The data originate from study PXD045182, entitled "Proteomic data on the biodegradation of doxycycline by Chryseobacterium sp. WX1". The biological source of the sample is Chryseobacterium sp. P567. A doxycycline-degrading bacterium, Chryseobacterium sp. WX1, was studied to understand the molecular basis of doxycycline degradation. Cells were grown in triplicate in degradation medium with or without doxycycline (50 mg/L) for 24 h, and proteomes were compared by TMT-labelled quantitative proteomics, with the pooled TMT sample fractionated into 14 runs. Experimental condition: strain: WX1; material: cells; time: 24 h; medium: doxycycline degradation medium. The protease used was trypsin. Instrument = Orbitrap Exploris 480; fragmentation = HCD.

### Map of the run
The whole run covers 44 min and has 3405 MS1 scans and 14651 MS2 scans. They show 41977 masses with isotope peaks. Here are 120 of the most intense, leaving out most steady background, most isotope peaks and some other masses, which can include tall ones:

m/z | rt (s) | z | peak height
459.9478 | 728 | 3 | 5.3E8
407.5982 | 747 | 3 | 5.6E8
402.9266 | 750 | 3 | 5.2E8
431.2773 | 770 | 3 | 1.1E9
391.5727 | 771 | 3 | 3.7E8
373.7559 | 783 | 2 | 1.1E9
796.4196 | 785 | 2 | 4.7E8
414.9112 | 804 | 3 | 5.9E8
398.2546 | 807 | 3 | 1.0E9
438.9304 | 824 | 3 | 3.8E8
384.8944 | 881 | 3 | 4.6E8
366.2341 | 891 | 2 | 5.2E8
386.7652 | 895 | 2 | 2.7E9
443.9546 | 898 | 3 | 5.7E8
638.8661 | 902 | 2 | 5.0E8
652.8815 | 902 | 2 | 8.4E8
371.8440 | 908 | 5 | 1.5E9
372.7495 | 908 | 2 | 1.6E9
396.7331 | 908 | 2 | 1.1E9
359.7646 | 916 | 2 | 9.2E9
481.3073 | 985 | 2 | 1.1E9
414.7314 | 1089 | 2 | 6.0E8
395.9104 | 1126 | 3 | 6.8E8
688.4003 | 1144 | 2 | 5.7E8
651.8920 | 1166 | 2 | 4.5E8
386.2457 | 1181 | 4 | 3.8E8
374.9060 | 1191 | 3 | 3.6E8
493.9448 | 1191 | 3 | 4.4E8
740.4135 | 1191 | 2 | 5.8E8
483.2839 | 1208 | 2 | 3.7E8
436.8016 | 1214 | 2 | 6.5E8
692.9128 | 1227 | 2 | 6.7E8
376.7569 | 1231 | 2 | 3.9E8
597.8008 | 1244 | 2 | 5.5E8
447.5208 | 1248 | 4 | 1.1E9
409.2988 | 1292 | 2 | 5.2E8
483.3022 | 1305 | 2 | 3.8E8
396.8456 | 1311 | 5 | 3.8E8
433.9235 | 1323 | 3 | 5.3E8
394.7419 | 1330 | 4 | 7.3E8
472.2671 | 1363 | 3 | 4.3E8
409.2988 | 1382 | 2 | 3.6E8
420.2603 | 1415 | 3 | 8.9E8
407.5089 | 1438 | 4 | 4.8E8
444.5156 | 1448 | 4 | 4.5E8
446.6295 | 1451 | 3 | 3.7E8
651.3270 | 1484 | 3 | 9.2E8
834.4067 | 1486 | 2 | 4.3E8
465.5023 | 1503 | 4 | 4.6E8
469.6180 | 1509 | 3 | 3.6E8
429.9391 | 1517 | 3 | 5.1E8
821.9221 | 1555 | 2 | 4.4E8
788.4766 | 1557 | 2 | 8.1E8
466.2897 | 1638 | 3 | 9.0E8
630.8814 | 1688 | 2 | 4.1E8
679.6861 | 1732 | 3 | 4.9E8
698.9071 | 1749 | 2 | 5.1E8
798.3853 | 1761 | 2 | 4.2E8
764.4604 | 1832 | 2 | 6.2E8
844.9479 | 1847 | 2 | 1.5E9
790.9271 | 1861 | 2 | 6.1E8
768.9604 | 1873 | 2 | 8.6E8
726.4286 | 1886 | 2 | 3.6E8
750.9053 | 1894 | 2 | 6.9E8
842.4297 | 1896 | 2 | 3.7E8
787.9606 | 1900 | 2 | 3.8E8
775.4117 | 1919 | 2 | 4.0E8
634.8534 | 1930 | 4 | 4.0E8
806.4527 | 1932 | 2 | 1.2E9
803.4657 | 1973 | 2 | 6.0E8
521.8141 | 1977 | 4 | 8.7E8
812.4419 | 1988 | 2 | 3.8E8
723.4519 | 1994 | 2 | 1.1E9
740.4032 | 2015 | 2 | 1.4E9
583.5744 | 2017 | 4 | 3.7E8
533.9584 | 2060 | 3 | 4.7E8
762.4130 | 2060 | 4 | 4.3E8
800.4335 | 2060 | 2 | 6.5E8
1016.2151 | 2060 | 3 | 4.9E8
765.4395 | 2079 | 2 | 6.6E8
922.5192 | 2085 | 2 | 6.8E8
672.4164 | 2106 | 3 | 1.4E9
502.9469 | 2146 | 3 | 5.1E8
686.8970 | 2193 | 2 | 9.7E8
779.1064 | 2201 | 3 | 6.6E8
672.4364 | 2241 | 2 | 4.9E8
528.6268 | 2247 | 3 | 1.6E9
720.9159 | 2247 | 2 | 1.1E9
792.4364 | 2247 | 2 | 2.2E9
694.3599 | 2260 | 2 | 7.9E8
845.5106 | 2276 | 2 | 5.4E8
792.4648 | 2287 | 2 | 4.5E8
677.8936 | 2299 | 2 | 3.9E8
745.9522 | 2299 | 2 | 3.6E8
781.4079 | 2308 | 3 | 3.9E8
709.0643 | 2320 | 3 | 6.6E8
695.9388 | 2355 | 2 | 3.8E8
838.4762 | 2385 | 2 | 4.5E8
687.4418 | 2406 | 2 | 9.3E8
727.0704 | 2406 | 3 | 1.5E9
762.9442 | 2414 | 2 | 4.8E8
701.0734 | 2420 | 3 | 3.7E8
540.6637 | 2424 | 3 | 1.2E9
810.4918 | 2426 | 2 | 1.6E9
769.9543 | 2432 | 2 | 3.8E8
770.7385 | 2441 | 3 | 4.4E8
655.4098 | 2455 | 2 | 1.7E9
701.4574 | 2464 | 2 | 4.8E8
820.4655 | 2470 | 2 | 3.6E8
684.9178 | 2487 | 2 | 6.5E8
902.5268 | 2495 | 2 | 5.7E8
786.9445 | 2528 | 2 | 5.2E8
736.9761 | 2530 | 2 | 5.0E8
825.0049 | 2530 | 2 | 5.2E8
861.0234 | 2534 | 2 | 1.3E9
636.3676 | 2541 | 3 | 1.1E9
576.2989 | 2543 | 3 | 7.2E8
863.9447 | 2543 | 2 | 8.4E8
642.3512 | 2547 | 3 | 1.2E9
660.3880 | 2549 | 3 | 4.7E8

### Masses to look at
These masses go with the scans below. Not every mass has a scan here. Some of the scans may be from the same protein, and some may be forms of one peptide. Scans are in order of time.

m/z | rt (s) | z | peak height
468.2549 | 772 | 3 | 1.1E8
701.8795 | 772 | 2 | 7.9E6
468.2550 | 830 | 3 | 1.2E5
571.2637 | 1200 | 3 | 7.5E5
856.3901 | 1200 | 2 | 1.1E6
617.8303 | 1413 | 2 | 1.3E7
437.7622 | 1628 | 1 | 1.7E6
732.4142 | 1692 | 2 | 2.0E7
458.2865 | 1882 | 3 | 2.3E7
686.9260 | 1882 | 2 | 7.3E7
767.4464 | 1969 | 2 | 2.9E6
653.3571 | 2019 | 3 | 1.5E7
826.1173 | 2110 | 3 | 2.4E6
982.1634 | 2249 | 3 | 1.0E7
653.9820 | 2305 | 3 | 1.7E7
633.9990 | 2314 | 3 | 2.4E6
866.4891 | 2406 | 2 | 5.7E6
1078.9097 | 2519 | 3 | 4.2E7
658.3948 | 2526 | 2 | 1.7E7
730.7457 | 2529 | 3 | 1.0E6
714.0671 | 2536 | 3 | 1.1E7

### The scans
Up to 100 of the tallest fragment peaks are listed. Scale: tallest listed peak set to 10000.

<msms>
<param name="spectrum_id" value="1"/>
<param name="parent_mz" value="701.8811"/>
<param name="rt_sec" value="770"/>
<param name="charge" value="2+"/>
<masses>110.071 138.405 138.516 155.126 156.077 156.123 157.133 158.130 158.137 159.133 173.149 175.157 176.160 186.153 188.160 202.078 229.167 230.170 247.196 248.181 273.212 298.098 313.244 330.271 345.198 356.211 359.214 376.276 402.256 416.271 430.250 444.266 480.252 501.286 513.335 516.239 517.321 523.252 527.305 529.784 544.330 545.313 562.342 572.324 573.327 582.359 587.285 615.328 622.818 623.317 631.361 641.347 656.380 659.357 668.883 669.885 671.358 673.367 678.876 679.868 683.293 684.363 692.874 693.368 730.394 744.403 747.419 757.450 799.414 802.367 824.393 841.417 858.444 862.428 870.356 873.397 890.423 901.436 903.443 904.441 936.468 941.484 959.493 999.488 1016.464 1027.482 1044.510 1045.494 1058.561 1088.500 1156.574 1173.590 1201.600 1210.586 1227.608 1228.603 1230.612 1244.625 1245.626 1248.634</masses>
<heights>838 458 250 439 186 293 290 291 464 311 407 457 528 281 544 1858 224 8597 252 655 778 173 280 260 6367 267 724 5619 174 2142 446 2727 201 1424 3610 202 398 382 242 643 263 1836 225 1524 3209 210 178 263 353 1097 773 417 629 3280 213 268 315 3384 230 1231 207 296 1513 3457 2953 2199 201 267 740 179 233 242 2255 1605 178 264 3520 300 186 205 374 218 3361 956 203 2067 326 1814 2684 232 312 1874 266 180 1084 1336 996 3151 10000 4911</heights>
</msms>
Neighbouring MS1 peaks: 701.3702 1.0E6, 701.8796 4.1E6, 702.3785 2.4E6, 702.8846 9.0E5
Best match: (+229.16)-DVTNAC(+57.02)HK(+229.16), 0.99
Peaks accounted for: y1 +K(+229.16) at 376.28, y2 +H at 513.34, y3 +C(+57.02) at 673.37, y4 +A at 744.40, y5 +N at 858.44, y6 +T at 959.49, y6(2+) at 480.25, y7 +V at 1058.56, y7(2+) at 529.78, b1 +(+229.16)-D at 345.20, b2 +V at 444.27, b3 +T at 545.31, b4 +N at 659.36, b5 +A at 730.39, b6 +C(+57.02) at 890.42, b7 +H at 1027.48, y5-NH3 at 841.42, y6-H2O at 941.48, b3-H2O at 527.31, b4-H2O at 641.35, b6-NH3 at 873.40, a2 at 416.27, a3 at 517.32, a4 at 631.36, a6 at 862.43, a7 at 999.49, precursor-H2O(2+) at 692.87, precursor-NH3(2+) at 693.37, int. C(+57.02)H at 298.10, immonium H at 110.07, tag ion at 230.17

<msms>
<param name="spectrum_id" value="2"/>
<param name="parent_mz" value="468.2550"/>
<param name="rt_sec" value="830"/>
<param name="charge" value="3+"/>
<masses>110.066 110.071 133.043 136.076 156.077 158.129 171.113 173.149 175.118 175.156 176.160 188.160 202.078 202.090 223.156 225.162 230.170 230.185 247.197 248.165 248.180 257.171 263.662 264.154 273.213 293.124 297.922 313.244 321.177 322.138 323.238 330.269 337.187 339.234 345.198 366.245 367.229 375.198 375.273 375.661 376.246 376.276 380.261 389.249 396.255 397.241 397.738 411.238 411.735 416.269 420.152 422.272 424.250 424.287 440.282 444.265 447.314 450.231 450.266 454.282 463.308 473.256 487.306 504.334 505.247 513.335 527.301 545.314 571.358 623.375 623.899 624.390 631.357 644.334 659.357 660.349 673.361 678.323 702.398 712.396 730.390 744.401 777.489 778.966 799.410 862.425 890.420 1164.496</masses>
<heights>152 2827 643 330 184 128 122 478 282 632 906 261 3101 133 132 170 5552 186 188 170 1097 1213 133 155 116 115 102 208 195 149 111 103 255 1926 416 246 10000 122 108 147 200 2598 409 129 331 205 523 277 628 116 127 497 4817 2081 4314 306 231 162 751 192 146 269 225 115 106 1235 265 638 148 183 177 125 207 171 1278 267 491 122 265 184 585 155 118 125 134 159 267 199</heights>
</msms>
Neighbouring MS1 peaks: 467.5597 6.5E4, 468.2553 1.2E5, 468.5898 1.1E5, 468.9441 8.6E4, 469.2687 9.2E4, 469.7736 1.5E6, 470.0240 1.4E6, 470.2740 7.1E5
Same neutral mass as scan 1, in a different charge state. Shared peaks include that scan's b3, b4, b5, b6, y1, y2, y3 and y4.
Best match: (+229.16)-DVTNAC(+57.02)HK(+229.16), 0.99
Peaks accounted for: y1 +K(+229.16) at 376.28, y2 +H at 513.34, y2(2+) at 257.17, y3 +C(+57.02) at 673.36, y3(2+) at 337.19, y4 +A at 744.40, b1 +(+229.16)-D at 345.20, b2 +V at 444.27, b3 +T at 545.31, b4 +N at 659.36, b5 +A at 730.39, b6 +C(+57.02) at 890.42, b3-H2O at 527.30, a2 at 416.27, a4 at 631.36, a5 at 702.40, a6 at 862.43, immonium H at 110.07, immonium C(cam) at 133.04, tag ion at 230.17

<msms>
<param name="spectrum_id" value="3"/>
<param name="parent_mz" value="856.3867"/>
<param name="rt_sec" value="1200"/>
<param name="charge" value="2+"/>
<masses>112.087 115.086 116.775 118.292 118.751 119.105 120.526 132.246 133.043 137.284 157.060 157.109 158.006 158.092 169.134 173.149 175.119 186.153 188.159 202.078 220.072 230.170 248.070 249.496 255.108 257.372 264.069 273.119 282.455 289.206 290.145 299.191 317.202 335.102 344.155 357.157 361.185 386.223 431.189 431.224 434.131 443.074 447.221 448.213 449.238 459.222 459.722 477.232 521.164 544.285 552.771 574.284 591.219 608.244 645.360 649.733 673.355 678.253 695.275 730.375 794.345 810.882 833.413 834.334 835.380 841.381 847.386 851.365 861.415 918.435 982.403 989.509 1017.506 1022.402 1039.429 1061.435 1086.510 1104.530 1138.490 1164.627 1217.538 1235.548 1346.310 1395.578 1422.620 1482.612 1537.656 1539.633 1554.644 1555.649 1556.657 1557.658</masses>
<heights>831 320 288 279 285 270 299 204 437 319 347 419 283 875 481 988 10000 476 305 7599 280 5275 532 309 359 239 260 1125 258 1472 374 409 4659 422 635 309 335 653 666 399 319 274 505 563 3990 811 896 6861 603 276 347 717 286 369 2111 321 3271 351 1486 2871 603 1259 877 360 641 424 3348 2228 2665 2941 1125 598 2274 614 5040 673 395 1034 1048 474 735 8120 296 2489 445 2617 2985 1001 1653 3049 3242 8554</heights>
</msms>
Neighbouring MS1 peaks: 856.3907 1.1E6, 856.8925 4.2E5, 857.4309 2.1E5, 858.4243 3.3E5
Best match: (+229.16)-SC(+57.02)PVGMGVSC(+57.02)SADR, 0.90
Peaks accounted for: y1 +R at 175.12, y2 +D at 290.15, y3 +A at 361.19, y4 +S at 448.21, y5 +C(+57.02) at 608.24, y6 +S at 695.28, y7 +V at 794.35, y8 +G at 851.37, y9 +M at 982.40, y10 +G at 1039.43, y11 +V at 1138.49, y12 +P at 1235.55, y13 +C(+57.02) at 1395.58, b1 +(+229.16)-S at 317.20, b2 +C(+57.02) at 477.23, b3 +P at 574.28, b4 +V at 673.36, b5 +G at 730.38, b6 +M at 861.42, b7 +G at 918.44, b8 +V at 1017.51, b9 +S at 1104.53, b13 at 1537.66, y1-H2O at 157.11, y1-NH3 at 158.09, y2-NH3 at 273.12, y3-NH3 at 344.16, y4-NH3 at 431.19, y5-NH3 at 591.22, y6-NH3 at 678.25, y8-NH3 at 834.33, y10-NH3 at 1022.40, y12-H2O at 1217.54, b2-H2O at 459.22, a1 at 289.21, a2 at 449.24, a4 at 645.36, a8 at 989.51, precursor-H2O(2+) at 847.39, int. SC(+57.02)-CO at 220.07, int. SC(+57.02) at 248.07, int. SC(+57.02)S at 335.10, int. C(+57.02)PV at 357.16, int. C(+57.02)SAD at 434.13, immonium R-NH3 at 112.09, immonium C(cam) at 133.04, tag ion at 230.17

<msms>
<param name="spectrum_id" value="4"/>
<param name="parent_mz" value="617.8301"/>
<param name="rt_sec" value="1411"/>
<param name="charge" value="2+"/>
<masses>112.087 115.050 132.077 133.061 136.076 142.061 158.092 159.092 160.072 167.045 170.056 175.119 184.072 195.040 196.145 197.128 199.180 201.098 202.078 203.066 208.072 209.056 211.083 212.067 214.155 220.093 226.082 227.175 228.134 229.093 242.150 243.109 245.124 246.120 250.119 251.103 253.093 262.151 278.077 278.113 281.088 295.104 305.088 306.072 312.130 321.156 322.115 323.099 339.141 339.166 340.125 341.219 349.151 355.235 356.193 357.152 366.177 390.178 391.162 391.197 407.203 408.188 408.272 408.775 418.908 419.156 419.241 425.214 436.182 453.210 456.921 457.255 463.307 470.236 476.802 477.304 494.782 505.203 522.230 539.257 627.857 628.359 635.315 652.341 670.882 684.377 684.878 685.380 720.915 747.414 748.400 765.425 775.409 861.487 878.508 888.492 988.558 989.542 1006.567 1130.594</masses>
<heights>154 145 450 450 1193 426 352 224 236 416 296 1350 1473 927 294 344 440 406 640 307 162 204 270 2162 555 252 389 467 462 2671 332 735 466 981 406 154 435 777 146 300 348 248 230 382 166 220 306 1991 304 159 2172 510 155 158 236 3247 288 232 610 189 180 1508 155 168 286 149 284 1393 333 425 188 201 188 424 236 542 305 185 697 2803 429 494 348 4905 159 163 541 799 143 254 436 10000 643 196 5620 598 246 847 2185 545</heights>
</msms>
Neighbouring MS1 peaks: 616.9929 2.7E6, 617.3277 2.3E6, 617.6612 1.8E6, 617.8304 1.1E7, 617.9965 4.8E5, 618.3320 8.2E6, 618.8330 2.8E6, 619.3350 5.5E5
Best match: NNQILLNYSR, 0.99
Peaks accounted for: y1 +R at 175.12, y2 +S at 262.15, y3 +Y at 425.21, y4 +N at 539.26, y5 +L at 652.34, y6 +L at 765.43, y7 +I at 878.51, y8 +Q at 1006.57, b2 +NN at 229.09, b3 +Q at 357.15, b4 +I at 470.24, y1-NH3 at 158.09, y2-NH3 at 245.12, y3-H2O at 407.20, y3-NH3 at 408.19, y4-NH3 at 522.23, y5-NH3 at 635.32, y6-H2O at 747.41, y6-NH3 at 748.40, y7-NH3 at 861.49, y8-H2O at 988.56, y8-NH3 at 989.54, y8-H2O(2+) at 494.78, b2-H2O at 211.08, b2-NH3 at 212.07, b3-H2O at 339.14, b3-NH3 at 340.13, b4-NH3 at 453.21, a2 at 201.10, int. IL-CO at 199.18, int. QI-CO at 214.16, int. IL at 227.18, int. LN at 228.13, int. QI at 242.15, int. NQ at 243.11, int. NY-CO at 250.12, int. YS at 251.10, int. NY at 278.11, int. LLN at 341.22, int. QIL at 355.24, int. NQI at 356.19, int. LNY at 391.20, immonium R-NH3 at 112.09, immonium Y at 136.08

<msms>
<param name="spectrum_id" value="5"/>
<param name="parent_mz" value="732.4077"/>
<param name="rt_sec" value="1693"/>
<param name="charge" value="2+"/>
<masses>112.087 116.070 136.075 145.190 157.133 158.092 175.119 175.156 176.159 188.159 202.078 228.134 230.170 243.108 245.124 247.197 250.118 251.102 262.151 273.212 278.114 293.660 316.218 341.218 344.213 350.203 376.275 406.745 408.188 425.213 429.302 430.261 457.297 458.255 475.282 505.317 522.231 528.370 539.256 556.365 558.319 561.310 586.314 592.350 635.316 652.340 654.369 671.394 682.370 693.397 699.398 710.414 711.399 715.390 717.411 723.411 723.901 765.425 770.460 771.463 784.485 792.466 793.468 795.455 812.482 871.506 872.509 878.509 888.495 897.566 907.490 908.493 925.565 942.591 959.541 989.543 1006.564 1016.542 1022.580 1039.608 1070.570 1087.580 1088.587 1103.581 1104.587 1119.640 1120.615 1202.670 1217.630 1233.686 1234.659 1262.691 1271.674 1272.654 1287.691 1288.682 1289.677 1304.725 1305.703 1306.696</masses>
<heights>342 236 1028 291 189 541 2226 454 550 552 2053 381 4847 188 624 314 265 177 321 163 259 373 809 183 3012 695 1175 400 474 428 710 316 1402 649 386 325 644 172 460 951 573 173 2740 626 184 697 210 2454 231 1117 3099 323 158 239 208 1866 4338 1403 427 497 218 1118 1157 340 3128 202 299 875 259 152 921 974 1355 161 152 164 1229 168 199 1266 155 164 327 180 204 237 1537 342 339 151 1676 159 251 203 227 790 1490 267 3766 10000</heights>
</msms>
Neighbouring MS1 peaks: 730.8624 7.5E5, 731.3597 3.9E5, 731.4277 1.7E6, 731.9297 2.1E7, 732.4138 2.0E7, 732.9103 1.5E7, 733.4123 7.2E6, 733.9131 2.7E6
Relative to scan 4, this peptide measures about 229.16 Da heavier. Shared peaks include that scan's y1, y2, y3, y4, y5, y6, y7 and y8. Shifted by that mass: scan 4's b2 to 458.26, b3 to 586.31, b4 to 699.40.
Best match: (+229.16)-NNQILLNYSR, 0.90
Peaks accounted for: y1 +R at 175.12, y2 +S at 262.15, y3 +Y at 425.21, y4 +N at 539.26, y5 +L at 652.34, y6 +L at 765.43, y7 +I at 878.51, y8 +Q at 1006.56, y9 +N at 1120.62, b1 +(+229.16)-N at 344.21, b2 +N at 458.26, b3 +Q at 586.31, b4 +I at 699.40, b5 +L at 812.48, b6 +L at 925.57, b7 +N at 1039.61, b8 +Y at 1202.67, y1-NH3 at 158.09, y2-NH3 at 245.12, y3-NH3 at 408.19, y4-NH3 at 522.23, y5-NH3 at 635.32, y8-NH3 at 989.54, y9-NH3 at 1103.58, b4-NH3 at 682.37, b5-NH3 at 795.46, b7-NH3 at 1022.58, a1 at 316.22, a2 at 430.26, a3 at 558.32, a5 at 784.49, a6 at 897.57, precursor-H2O(2+) at 723.41, precursor-NH3(2+) at 723.90, int. LN at 228.13, int. NQ at 243.11, int. NY-CO at 250.12, int. YS at 251.10, int. NY at 278.11, int. LLN at 341.22, immonium R-NH3 at 112.09, immonium Y at 136.08, tag ion at 230.17, y9-NH3 isotope at 1104.59

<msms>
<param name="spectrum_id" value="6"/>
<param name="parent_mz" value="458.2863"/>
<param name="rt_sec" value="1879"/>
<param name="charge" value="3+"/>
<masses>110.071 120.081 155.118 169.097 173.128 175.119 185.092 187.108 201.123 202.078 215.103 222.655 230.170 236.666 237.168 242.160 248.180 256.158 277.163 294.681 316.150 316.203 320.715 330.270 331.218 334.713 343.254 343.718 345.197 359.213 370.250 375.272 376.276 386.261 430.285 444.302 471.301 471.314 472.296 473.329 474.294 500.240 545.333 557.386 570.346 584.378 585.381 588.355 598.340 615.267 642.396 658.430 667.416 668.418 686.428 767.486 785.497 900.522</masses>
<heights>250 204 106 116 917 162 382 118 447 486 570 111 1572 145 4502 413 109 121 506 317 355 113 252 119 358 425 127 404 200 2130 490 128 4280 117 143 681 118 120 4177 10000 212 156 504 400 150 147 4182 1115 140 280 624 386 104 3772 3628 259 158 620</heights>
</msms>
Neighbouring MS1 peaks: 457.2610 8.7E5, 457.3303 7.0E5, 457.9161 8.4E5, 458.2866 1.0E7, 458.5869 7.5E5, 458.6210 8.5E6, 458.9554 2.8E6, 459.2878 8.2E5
Best match: (+229.16)-EILTVDPK(+229.16), 0.99
Peaks accounted for: y1 +K(+229.16) at 376.28, y2 +P at 473.33, y2(2+) at 237.17, y3 +D at 588.36, y3(2+) at 294.68, b1 +(+229.16)-E at 359.21, b2 +I at 472.30, b3 +L at 585.38, b4 +T at 686.43, b5 +V at 785.50, b6 +D at 900.52, y3-H2O at 570.35, b4-H2O at 668.42, b5-H2O at 767.49, a1 at 331.22, a2 at 444.30, a3 at 557.39, a4 at 658.43, int. TV-CO at 173.13, int. VD-CO at 187.11, int. TV at 201.12, int. VD at 215.10, int. TVD at 316.15, tag ion at 230.17

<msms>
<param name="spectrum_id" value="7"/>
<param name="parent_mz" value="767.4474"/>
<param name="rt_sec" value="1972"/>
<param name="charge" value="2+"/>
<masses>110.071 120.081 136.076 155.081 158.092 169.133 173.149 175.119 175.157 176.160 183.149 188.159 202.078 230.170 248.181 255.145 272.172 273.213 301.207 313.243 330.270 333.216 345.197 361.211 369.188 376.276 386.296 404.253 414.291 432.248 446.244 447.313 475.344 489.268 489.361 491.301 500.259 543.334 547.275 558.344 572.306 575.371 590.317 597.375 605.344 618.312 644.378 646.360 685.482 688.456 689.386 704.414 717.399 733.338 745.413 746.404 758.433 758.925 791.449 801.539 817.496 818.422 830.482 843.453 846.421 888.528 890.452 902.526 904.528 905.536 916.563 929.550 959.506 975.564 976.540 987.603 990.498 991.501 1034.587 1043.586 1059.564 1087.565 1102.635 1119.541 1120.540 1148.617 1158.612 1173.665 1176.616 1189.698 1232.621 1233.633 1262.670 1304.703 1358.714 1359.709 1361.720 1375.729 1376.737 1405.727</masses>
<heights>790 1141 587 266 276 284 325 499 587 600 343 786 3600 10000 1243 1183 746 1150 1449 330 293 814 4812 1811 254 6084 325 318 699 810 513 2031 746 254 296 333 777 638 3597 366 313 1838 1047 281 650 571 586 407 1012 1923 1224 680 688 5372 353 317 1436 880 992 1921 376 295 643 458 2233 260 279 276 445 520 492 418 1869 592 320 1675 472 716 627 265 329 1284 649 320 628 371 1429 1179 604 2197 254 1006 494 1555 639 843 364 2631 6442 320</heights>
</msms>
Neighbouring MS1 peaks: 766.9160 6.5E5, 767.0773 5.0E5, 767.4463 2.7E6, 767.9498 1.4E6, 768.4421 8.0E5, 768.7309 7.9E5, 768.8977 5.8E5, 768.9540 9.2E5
Best match: (+229.16)-N(+0.98)TISAIVNDK(+229.16), 0.99
Peaks accounted for: y1 +K(+229.16) at 376.28, y2 +D at 491.30, y3 +N at 605.34, y4 +V at 704.41, y5 +I at 817.50, y6 +A at 888.53, y7 +S at 975.56, y9 +TI at 1189.70, b1 +(+229.16)-N(+0.98) at 345.20, b2 +T at 446.24, b4 +IS at 646.36, b5 +A at 717.40, b6 +I at 830.48, b7 +V at 929.55, b8 +N at 1043.59, b9 +D at 1158.61, tag ion at 230.17

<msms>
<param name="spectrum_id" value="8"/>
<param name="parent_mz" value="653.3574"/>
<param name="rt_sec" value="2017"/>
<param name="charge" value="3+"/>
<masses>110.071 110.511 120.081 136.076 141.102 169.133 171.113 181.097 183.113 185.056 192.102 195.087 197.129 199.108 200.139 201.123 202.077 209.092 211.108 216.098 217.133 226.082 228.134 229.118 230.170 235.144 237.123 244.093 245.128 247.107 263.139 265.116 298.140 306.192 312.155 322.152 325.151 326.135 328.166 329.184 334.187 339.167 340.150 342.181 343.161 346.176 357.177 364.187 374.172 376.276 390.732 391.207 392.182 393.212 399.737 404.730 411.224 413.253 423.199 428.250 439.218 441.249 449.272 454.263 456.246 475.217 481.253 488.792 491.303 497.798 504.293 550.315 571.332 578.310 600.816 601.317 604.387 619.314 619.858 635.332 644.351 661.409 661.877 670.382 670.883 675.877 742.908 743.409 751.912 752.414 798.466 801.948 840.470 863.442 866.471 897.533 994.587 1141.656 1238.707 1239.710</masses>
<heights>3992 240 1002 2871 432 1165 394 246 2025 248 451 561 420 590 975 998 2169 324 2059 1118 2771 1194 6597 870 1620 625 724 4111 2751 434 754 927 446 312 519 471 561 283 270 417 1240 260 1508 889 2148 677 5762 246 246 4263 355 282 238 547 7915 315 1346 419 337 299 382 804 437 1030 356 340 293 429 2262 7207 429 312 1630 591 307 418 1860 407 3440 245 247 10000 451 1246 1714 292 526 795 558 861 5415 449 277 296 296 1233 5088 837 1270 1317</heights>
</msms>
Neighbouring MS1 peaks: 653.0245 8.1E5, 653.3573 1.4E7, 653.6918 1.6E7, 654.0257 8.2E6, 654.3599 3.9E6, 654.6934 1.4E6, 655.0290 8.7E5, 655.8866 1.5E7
Best match: INEVYTPFPVHGLDK(+229.16), 0.99
Peaks accounted for: y1 +K(+229.16) at 376.28, y2 +D at 491.30, y3 +L at 604.39, y4 +G at 661.41, y5 +H at 798.47, y5(2+) at 399.74, y6 +V at 897.53, y6(2+) at 449.27, y7 +P at 994.59, y7(2+) at 497.80, y8 +F at 1141.66, y8(2+) at 571.33, y9 +P at 1238.71, y9(2+) at 619.86, y10(2+) +T at 670.38, y11(2+) +Y at 751.91, b2 +IN at 228.13, b3 +E at 357.18, b4 +V at 456.25, b5 +Y at 619.31, y5-H2O(2+) at 390.73, y7-H2O(2+) at 488.79, y11-H2O(2+) at 742.91, b2-NH3 at 211.11, b3-H2O at 339.17, b3-NH3 at 340.15, b4-NH3 at 439.22, a2 at 200.14, a3 at 329.18, a4 at 428.25, int. PV-CO at 169.13, int. GL at 171.11, int. TP-H2O at 181.10, int. HG at 195.09, int. PV at 197.13, int. TP at 199.11, int. EV-CO at 201.12, int. NE-CO at 216.10, int. PF-CO at 217.13, int. NE-H2O at 226.08, int. EV at 229.12, int. VY-CO at 235.14, int. YT-CO at 237.12, int. NE at 244.09, int. PF at 245.13, int. YT-H2O at 247.11, int. VY at 263.14, int. YT at 265.12, int. NEV-H2O at 325.15, int. TPF-H2O at 328.17, int. PVH at 334.19, int. PFP at 342.18, int. NEV at 343.16, int. TPF at 346.18, int. VYT at 364.19, int. EVY-H2O at 374.17, int. PVHG at 391.21, int. EVY at 392.18, int. HGLD at 423.20, int. PFPV at 441.25, int. FPVH at 481.25, int. PVHGL at 504.29, int. PFPVH at 578.31, int. PFPVHG at 635.33, immonium H at 110.07, immonium F at 120.08, immonium Y at 136.08, tag ion at 230.17, y10(2+) isotope at 670.88, y11-H2O(2+) isotope at 743.41, y11(2+) isotope at 752.41, y9 isotope at 1239.71

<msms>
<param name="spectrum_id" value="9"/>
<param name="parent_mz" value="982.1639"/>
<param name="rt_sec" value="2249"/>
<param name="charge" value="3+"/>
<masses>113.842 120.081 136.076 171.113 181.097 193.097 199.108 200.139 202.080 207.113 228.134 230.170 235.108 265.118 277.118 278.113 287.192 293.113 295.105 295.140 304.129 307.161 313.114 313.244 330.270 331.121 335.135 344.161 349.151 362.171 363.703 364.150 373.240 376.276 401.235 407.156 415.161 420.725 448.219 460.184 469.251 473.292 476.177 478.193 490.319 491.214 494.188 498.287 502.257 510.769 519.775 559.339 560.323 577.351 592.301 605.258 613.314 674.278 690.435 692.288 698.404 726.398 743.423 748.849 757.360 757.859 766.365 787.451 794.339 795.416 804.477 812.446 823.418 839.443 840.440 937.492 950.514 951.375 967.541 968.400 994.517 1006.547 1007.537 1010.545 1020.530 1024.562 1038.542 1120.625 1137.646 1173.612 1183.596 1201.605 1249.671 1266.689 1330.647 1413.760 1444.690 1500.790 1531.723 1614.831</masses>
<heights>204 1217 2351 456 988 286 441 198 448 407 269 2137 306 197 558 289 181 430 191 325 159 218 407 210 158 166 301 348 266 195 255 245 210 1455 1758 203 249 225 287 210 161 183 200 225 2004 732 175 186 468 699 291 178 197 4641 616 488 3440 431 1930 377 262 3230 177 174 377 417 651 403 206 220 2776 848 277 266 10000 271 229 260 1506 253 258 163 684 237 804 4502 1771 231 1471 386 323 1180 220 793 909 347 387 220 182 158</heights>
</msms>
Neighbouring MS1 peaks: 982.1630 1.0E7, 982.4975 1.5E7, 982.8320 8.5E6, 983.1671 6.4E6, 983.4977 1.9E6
Best match: (+229.16)-GNPDLNPTYENSFEIGYNLSNK(+229.16), 0.99
Peaks accounted for: y1 +K(+229.16) at 376.28, y2 +N at 490.32, y3 +S at 577.35, y4 +L at 690.44, y5 +N at 804.48, y6 +Y at 967.54, y7 +G at 1024.56, y8 +I at 1137.65, y9 +E at 1266.69, y10 +F at 1413.76, y11 +S at 1500.79, y12 +N at 1614.83, b1 +(+229.16)-G at 287.19, b2 +N at 401.24, b3 +P at 498.29, b4 +D at 613.31, b5 +L at 726.40, b6 +N at 840.44, b7 +P at 937.49, b8 +T at 1038.54, b9 +Y at 1201.61, b10 +E at 1330.65, b11 +N at 1444.69, b12 +S at 1531.72, y2-NH3 at 473.29, y3-H2O at 559.34, y3-NH3 at 560.32, y5-NH3 at 787.45, y6-NH3 at 950.51, y7-H2O at 1006.55, y7-NH3 at 1007.54, y8-NH3 at 1120.63, y9-NH3 at 1249.67, b6-NH3 at 823.42, b8-H2O at 1020.53, b9-H2O at 1183.60, a2 at 373.24, a5 at 698.40, a6 at 812.45, a8 at 1010.55, a9 at 1173.61, int. IG at 171.11, int. PT-H2O at 181.10, int. PT at 199.11, int. LN-CO at 200.14, int. SF-CO at 207.11, int. LN at 228.13, int. SF at 235.11, int. TY at 265.12, int. FE at 277.12, int. YN at 278.11, int. YE at 293.11, int. GYN at 335.14, int. PTY-H2O at 344.16, int. NSF at 349.15, int. PTY at 362.17, int. SFE at 364.15, int. YEN at 407.16, int. IGYN at 448.22, int. ENSF at 478.19, int. PTYE at 491.21, int. YENS at 494.19, int. PTYEN at 605.26, int. PTYENS at 692.29, immonium F at 120.08, immonium Y at 136.08, tag ion at 230.17

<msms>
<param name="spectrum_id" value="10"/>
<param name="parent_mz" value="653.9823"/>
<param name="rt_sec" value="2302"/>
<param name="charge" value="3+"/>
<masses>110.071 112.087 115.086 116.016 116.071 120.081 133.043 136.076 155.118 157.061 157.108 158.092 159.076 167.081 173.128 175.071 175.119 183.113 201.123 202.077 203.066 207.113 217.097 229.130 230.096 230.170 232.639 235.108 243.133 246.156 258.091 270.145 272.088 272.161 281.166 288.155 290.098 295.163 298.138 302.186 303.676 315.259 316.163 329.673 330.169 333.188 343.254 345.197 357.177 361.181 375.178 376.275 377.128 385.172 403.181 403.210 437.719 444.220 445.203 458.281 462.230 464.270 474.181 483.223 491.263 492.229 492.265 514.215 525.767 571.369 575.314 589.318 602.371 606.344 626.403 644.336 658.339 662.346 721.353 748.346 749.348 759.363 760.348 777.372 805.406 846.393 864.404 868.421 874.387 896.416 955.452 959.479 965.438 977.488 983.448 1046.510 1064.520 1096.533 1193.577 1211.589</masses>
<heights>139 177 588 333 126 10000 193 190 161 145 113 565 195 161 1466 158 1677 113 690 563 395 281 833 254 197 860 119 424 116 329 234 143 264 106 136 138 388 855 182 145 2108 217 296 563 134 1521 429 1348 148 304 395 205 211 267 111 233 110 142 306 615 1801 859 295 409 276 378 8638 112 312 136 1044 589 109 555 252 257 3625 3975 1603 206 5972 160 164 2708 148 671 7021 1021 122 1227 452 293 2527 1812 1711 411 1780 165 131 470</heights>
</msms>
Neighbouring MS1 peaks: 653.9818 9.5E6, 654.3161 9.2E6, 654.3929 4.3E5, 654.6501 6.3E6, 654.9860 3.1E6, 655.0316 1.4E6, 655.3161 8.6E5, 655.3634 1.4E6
Best match: (+229.16)-DFPC(+57.02)FSLSDSIESAR, 0.99
Peaks accounted for: y1 +R at 175.12, y2 +A at 246.16, y3 +S at 333.19, y4 +E at 462.23, y5 +I at 575.31, y6 +S at 662.35, y7 +D at 777.37, y8 +S at 864.40, y9 +L at 977.49, y10 +S at 1064.52, y11 +F at 1211.59, b1 +(+229.16)-D at 345.20, b2 +F at 492.27, b3 +P at 589.32, b4 +C(+57.02) at 749.35, b5 +F at 896.42, b6 +S at 983.45, b7 +L at 1096.53, y1-H2O at 157.11, y1-NH3 at 158.09, y2-NH3 at 229.13, y3-NH3 at 316.16, y4-H2O at 444.22, y4-NH3 at 445.20, y6-H2O at 644.34, y7-H2O at 759.36, y7-NH3 at 760.35, y8-H2O at 846.39, y9-H2O at 959.48, y10-H2O at 1046.51, y11-H2O at 1193.58, b6-H2O at 965.44, a2 at 464.27, a4 at 721.35, a5 at 868.42, a6 at 955.45, int. SA at 159.08, int. SL-CO at 173.13, int. SD-CO at 175.07, int. SL-H2O at 183.11, int. SL at 201.12, int. SD at 203.07, int. FS-CO at 207.11, int. FS-H2O at 217.10, int. PC(+57.02)-CO at 230.10, int. FS at 235.11, int. IE at 243.13, int. PC(+57.02) at 258.09, int. SLS-H2O at 270.15, int. SDS-H2O at 272.09, int. SLS at 288.16, int. SDS at 290.10, int. SLSD at 403.18, immonium R-NH3 at 112.09, immonium F at 120.08, immonium C(cam) at 133.04, tag ion at 230.17

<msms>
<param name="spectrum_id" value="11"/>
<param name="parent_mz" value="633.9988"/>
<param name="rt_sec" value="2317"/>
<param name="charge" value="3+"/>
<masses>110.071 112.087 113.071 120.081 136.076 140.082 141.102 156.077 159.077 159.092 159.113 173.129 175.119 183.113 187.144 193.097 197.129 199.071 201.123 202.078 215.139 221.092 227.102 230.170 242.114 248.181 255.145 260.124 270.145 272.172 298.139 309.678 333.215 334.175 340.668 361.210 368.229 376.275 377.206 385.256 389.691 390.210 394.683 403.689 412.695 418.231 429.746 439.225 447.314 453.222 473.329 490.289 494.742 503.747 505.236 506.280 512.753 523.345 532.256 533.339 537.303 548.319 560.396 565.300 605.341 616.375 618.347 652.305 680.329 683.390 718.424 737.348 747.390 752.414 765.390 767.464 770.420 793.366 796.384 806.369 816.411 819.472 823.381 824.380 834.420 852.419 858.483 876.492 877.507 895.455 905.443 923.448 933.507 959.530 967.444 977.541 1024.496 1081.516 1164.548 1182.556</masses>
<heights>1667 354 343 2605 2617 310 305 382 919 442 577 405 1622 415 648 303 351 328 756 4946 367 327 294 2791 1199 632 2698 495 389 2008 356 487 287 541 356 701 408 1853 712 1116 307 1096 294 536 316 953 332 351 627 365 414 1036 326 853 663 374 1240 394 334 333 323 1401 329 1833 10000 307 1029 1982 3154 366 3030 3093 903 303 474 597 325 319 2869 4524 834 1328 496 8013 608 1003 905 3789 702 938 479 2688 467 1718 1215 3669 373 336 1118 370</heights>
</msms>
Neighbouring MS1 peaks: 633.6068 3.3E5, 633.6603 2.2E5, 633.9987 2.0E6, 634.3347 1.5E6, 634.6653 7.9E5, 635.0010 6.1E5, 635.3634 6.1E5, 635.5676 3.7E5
Best match: (+229.16)-MGFN(+0.98)GSVTGTLGYLPR, 0.99
Peaks accounted for: y1 +R at 175.12, y2 +P at 272.17, y3 +L at 385.26, y4 +Y at 548.32, y5 +G at 605.34, y6 +L at 718.42, y7 +T at 819.47, y8 +G at 876.49, y9 +T at 977.54, b1 +(+229.16)-M at 361.21, b2 +G at 418.23, b3 +F at 565.30, b4 +N(+0.98) at 680.33, b5 +G at 737.35, b6 +S at 824.38, b7 +V at 923.45, b8 +T at 1024.50, b9 +G at 1081.52, b10 +T at 1182.56, y2-NH3 at 255.15, y3-NH3 at 368.23, y8-H2O at 858.48, y8-H2O(2+) at 429.75, y9-H2O at 959.53, b6-H2O at 806.37, b7-H2O at 905.44, b10-H2O at 1164.55, a1 at 333.22, a3 at 537.30, a6 at 796.38, a7 at 895.46, int. TG at 159.08, int. VT-CO at 173.13, int. VT-H2O at 183.11, int. TL-CO at 187.14, int. GY-CO at 193.10, int. TL-H2O at 197.13, int. VT at 201.12, int. TL at 215.14, int. GY at 221.09, int. TGT-H2O at 242.11, int. TGT at 260.12, int. LGY at 334.18, immonium R-NH3 at 112.09, immonium F at 120.08, immonium Y at 136.08, tag ion at 230.17

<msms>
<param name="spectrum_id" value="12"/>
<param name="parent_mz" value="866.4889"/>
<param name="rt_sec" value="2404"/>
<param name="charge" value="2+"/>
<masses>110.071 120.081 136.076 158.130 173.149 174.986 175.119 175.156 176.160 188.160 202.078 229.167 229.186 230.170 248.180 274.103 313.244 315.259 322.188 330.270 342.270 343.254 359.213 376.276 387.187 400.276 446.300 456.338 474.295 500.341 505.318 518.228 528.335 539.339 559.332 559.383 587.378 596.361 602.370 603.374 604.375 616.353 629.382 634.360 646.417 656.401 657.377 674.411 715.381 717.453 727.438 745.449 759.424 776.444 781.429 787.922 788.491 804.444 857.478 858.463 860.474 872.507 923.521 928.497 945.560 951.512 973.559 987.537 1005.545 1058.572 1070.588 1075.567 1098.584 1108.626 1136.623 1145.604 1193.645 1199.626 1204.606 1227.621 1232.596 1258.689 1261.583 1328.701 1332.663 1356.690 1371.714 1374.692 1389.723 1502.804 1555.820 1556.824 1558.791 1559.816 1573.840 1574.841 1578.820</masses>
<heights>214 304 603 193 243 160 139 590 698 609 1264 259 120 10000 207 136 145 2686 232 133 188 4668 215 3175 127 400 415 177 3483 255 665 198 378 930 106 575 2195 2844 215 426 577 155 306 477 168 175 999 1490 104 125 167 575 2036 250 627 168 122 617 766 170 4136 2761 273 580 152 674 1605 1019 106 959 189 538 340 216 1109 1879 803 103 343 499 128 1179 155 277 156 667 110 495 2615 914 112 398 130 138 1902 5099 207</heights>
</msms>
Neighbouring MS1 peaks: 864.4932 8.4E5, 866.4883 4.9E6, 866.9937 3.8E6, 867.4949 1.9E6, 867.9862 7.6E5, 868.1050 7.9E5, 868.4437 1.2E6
Best match: (+229.16)-IMLSADLYGYK(+229.16), 0.99
Peaks accounted for: y1 +K(+229.16) at 376.28, y2 +Y at 539.34, y3 +G at 596.36, y4 +Y at 759.42, y5 +L at 872.51, y6 +D at 987.54, y7 +A at 1058.57, y8 +S at 1145.60, y9 +L at 1258.69, y10 +M at 1389.72, b1 +(+229.16)-I at 343.25, b2 +M at 474.30, b3 +L at 587.38, b4 +S at 674.41, b5 +A at 745.45, b6 +D at 860.47, b7 +L at 973.56, b8 +Y at 1136.62, b9 +G at 1193.65, y10-H2O at 1371.71, b4-H2O at 656.40, b5-H2O at 727.44, a1 at 315.26, a2 at 446.30, a3 at 559.38, a4 at 646.42, a5 at 717.45, a7 at 945.56, a8 at 1108.63, precursor-H2O(2+) at 857.48, int. SAD at 274.10, int. LSAD at 387.19, immonium Y at 136.08, tag ion at 230.17
Probable second peptide in the scan: (+229.16)-EISGFLENYEFR (2+, m/z 866.94): y1 at 175.12, y2 at 322.19, b3 at 559.33, b4 at 616.35, b7 at 1005.55, y10 at 1261.58

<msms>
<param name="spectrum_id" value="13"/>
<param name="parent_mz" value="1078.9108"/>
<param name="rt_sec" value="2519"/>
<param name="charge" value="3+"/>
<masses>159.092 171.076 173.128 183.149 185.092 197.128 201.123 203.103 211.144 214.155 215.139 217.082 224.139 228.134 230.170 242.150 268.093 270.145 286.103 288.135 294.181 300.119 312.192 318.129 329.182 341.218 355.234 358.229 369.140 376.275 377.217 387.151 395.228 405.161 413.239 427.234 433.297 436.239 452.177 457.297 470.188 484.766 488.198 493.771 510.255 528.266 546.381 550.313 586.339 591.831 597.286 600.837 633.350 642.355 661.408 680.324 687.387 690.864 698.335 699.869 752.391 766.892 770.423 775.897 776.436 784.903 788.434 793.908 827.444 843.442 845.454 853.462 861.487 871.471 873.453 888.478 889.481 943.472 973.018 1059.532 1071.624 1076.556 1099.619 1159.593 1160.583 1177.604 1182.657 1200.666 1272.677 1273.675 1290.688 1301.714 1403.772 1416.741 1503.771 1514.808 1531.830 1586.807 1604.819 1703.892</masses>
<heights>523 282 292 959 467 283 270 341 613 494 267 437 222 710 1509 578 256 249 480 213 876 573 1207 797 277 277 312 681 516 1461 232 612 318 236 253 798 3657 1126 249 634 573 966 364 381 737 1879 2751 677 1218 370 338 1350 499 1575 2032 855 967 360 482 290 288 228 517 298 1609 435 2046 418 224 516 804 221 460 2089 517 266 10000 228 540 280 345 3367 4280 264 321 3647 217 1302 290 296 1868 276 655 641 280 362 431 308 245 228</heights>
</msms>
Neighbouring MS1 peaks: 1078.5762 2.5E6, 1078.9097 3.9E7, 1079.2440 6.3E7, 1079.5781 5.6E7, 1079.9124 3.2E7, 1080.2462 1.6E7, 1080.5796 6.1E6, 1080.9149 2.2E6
Best match: (+229.16)-QVETTTPITTDSTVQLLTWNDDLGK(+229.16), 0.99
Peaks accounted for: y1 +K(+229.16) at 376.28, y2 +G at 433.30, y3 +L at 546.38, y4 +D at 661.41, y5 +D at 776.44, y7 +WN at 1076.56, y8 +T at 1177.60, y9 +L at 1290.69, y10 +L at 1403.77, y11 +Q at 1531.83, b1 +(+229.16)-Q at 358.23, b2 +V at 457.30, b3 +E at 586.34, b4 +T at 687.39, b5 +T at 788.43, b6 +T at 889.48, b8 +PI at 1099.62, b9 +T at 1200.67, b10 +T at 1301.71, b11 +D at 1416.74, b12 +S at 1503.77, b13 +T at 1604.82, b14 +V at 1703.89, y6-NH3 at 873.45, y7-NH3 at 1059.53, y8-H2O at 1159.59, y8-NH3 at 1160.58, y9-H2O at 1272.68, y11-NH3 at 1514.81, b5-H2O at 770.42, b6-H2O at 871.47, b9-H2O at 1182.66, b13-H2O at 1586.81, a6 at 861.49, a8 at 1071.62, int. TV-CO at 173.13, int. PI-CO at 183.15, int. TT-H2O at 185.09, int. IT-H2O at 197.13, int. TV at 201.12, int. TT at 203.10, int. PI at 211.14, int. QL-CO at 214.16, int. IT at 215.14, int. TD at 217.08, int. VQ at 228.13, int. QL at 242.15, int. TW at 288.14, int. TPI-H2O at 294.18, int. TTD-H2O at 300.12, int. TPI at 312.19, int. TTD at 318.13, int. TVQ at 329.18, int. VQL at 341.22, int. QLL at 355.23, int. TTDS at 405.16, int. TTPI at 413.24, int. PITTD at 528.27, immonium W at 159.09, tag ion at 230.17, y9-H2O isotope at 1273.68

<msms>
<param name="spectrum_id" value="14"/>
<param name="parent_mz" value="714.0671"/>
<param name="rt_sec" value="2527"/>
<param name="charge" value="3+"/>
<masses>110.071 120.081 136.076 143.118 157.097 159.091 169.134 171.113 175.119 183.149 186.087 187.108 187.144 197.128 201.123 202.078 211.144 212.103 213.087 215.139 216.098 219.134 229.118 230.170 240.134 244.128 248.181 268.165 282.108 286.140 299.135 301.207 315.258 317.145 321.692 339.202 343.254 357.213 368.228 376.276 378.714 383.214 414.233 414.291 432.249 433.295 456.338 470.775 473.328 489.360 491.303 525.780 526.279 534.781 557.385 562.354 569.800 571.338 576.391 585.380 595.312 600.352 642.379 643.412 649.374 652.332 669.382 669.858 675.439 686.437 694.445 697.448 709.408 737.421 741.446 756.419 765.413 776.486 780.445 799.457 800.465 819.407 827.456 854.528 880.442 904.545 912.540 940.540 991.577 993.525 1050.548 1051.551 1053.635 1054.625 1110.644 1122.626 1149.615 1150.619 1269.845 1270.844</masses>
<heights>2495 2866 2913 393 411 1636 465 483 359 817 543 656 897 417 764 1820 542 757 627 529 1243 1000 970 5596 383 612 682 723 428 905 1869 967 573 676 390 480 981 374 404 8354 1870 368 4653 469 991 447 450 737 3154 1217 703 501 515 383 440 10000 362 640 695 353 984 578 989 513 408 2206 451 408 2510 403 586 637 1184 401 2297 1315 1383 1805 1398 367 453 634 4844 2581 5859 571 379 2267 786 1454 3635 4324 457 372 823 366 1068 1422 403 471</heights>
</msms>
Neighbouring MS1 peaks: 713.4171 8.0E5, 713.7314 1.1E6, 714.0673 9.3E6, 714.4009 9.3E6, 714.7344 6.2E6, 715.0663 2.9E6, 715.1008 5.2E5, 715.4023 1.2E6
Best match: (+229.16)-AMYGIDLGVSQTIWK(+229.16), 0.99
Peaks accounted for: y1 +K(+229.16) at 376.28, y2 +W at 562.35, y3 +I at 675.44, y4 +T at 776.49, y5 +Q at 904.55, y6 +S at 991.58, b1 +(+229.16)-A at 301.21, b2 +M at 432.25, b3 +Y at 595.31, b4 +G at 652.33, b5 +I at 765.41, b6 +D at 880.44, b7 +L at 993.53, b8 +G at 1050.55, b9 +V at 1149.62, b2-H2O at 414.23, a5 at 737.42, int. GVS at 244.13, int. GID at 286.14, int. SQT-H2O at 299.14, int. SQT at 317.15, int. LGVS at 357.21, immonium Y at 136.08, immonium W at 159.09, tag ion at 230.17, b8 isotope at 1051.55, b9 isotope at 1150.62

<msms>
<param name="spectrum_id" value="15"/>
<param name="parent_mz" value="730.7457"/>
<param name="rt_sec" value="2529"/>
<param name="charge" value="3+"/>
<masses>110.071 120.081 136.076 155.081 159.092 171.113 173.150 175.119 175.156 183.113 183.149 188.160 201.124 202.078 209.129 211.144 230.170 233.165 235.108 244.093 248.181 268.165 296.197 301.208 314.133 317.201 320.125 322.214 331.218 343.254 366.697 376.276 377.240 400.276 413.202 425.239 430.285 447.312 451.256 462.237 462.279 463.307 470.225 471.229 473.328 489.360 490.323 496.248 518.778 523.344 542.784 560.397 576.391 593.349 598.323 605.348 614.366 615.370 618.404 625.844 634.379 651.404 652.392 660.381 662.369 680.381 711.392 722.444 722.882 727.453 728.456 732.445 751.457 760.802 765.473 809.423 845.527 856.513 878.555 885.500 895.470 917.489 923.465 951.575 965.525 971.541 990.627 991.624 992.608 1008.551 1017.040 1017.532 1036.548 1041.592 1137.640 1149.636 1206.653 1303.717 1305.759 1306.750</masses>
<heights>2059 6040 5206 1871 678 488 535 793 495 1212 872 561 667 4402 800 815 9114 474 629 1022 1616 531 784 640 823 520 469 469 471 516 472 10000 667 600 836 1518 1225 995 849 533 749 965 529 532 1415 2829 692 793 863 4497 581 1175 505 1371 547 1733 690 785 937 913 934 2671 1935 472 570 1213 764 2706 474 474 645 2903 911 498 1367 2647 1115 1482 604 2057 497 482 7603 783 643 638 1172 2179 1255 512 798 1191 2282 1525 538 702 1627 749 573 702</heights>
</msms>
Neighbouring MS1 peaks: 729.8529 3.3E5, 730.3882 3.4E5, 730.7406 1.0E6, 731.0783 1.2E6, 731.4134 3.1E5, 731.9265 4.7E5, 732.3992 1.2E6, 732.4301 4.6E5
Best match: (+229.16)-TVYSENILGVYAQFK(+229.16), 0.99
Peaks accounted for: y1 +K(+229.16) at 376.28, y2 +F at 523.34, y3 +Q at 651.40, y4 +A at 722.44, y5 +Y at 885.50, y7 +GV at 1041.59, y9(2+) +IL at 634.38, b1 +(+229.16)-T at 331.22, b2 +V at 430.29, b3 +Y at 593.35, b4 +S at 680.38, b5 +E at 809.42, b6 +N at 923.47, b7 +I at 1036.55, b8 +L at 1149.64, b9 +G at 1206.65, y8-NH3 at 1137.64, b4-H2O at 662.37, a6 at 895.47, a7 at 1008.55, int. LG at 171.11, int. YA at 235.11, int. EN at 244.09, int. VYAQ at 462.24, immonium F at 120.08, immonium Y at 136.08, tag ion at 230.17

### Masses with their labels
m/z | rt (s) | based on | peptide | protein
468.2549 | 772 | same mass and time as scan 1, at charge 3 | (+229.16)-DVTNAC(+57.02)HK(+229.16) | Fumarate hydratase class I (A0A411DP99)
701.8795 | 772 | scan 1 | (+229.16)-DVTNAC(+57.02)HK(+229.16) | Fumarate hydratase class I (A0A411DP99)
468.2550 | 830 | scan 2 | (+229.16)-DVTNAC(+57.02)HK(+229.16) | Fumarate hydratase class I (A0A411DP99)
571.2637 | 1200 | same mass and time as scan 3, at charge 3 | (+229.16)-SC(+57.02)PVGMGVSC(+57.02)SADR | Fumarate hydratase class I (A0A411DP99)
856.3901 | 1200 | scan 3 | (+229.16)-SC(+57.02)PVGMGVSC(+57.02)SADR | Fumarate hydratase class I (A0A411DP99)
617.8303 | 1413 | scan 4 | NNQILLNYSR | TonB-dependent receptor (A0A411DM21)
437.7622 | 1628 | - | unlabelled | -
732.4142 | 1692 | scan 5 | (+229.16)-NNQILLNYSR | TonB-dependent receptor (A0A411DM21)
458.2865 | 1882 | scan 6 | (+229.16)-EILTVDPK(+229.16) | Fumarate hydratase class I (A0A411DP99)
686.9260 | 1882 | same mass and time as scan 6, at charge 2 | (+229.16)-EILTVDPK(+229.16) | Fumarate hydratase class I (A0A411DP99)
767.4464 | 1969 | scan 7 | (+229.16)-N(+0.98)TISAIVNDK(+229.16) | thrS
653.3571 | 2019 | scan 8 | INEVYTPFPVHGLDK(+229.16) | DUF3341 domain-containing protein (A0A1Z3W6S6)
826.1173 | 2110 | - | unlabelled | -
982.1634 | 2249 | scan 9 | (+229.16)-GNPDLNPTYENSFEIGYNLSNK(+229.16) | TonB-dependent receptor (A0A411DM21)
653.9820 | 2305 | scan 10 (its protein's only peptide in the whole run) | (+229.16)-DFPC(+57.02)FSLSDSIESAR | CBS domain-containing protein (A0A411DS05) (rests on one peptide)
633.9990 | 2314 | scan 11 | (+229.16)-MGFN(+0.98)GSVTGTLGYLPR | TonB-dependent receptor (A0A411DM21)
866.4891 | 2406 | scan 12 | (+229.16)-IMLSADLYGYK(+229.16) | TonB-dependent receptor (A0A411DM21)
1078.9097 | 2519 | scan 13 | (+229.16)-QVETTTPITTDSTVQLLTWNDDLGK(+229.16) | thrS
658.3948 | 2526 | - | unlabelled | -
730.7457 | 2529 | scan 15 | (+229.16)-TVYSENILGVYAQFK(+229.16) | TonB-dependent receptor (A0A411DM21)
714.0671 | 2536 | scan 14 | (+229.16)-AMYGIDLGVSQTIWK(+229.16) | TonB-dependent receptor (A0A411DM21)

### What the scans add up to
- Scans 1, 2, 3 and 6: 3 peptides of Fumarate hydratase class I (EU348_13525, A0A411DP99, Chryseobacterium indologenes). These scans cover residues 35-42, 306-319 and 464-471 of its 535 residues.
- Scans 4, 5, 9, 11, 12, 14 and 15: 6 peptides of TonB-dependent receptor (EU348_09535, A0A411DM21, Chryseobacterium indologenes). These scans cover residues 250-265, 512-526, 585-594, 619-640, 698-708 and 768-782 of its 860 residues.
- Scans 7 and 13: 2 peptides of Threonine--tRNA ligase (thrS, A0A411DN11, Chryseobacterium indologenes). These scans cover residues 34-68 of its 639 residues.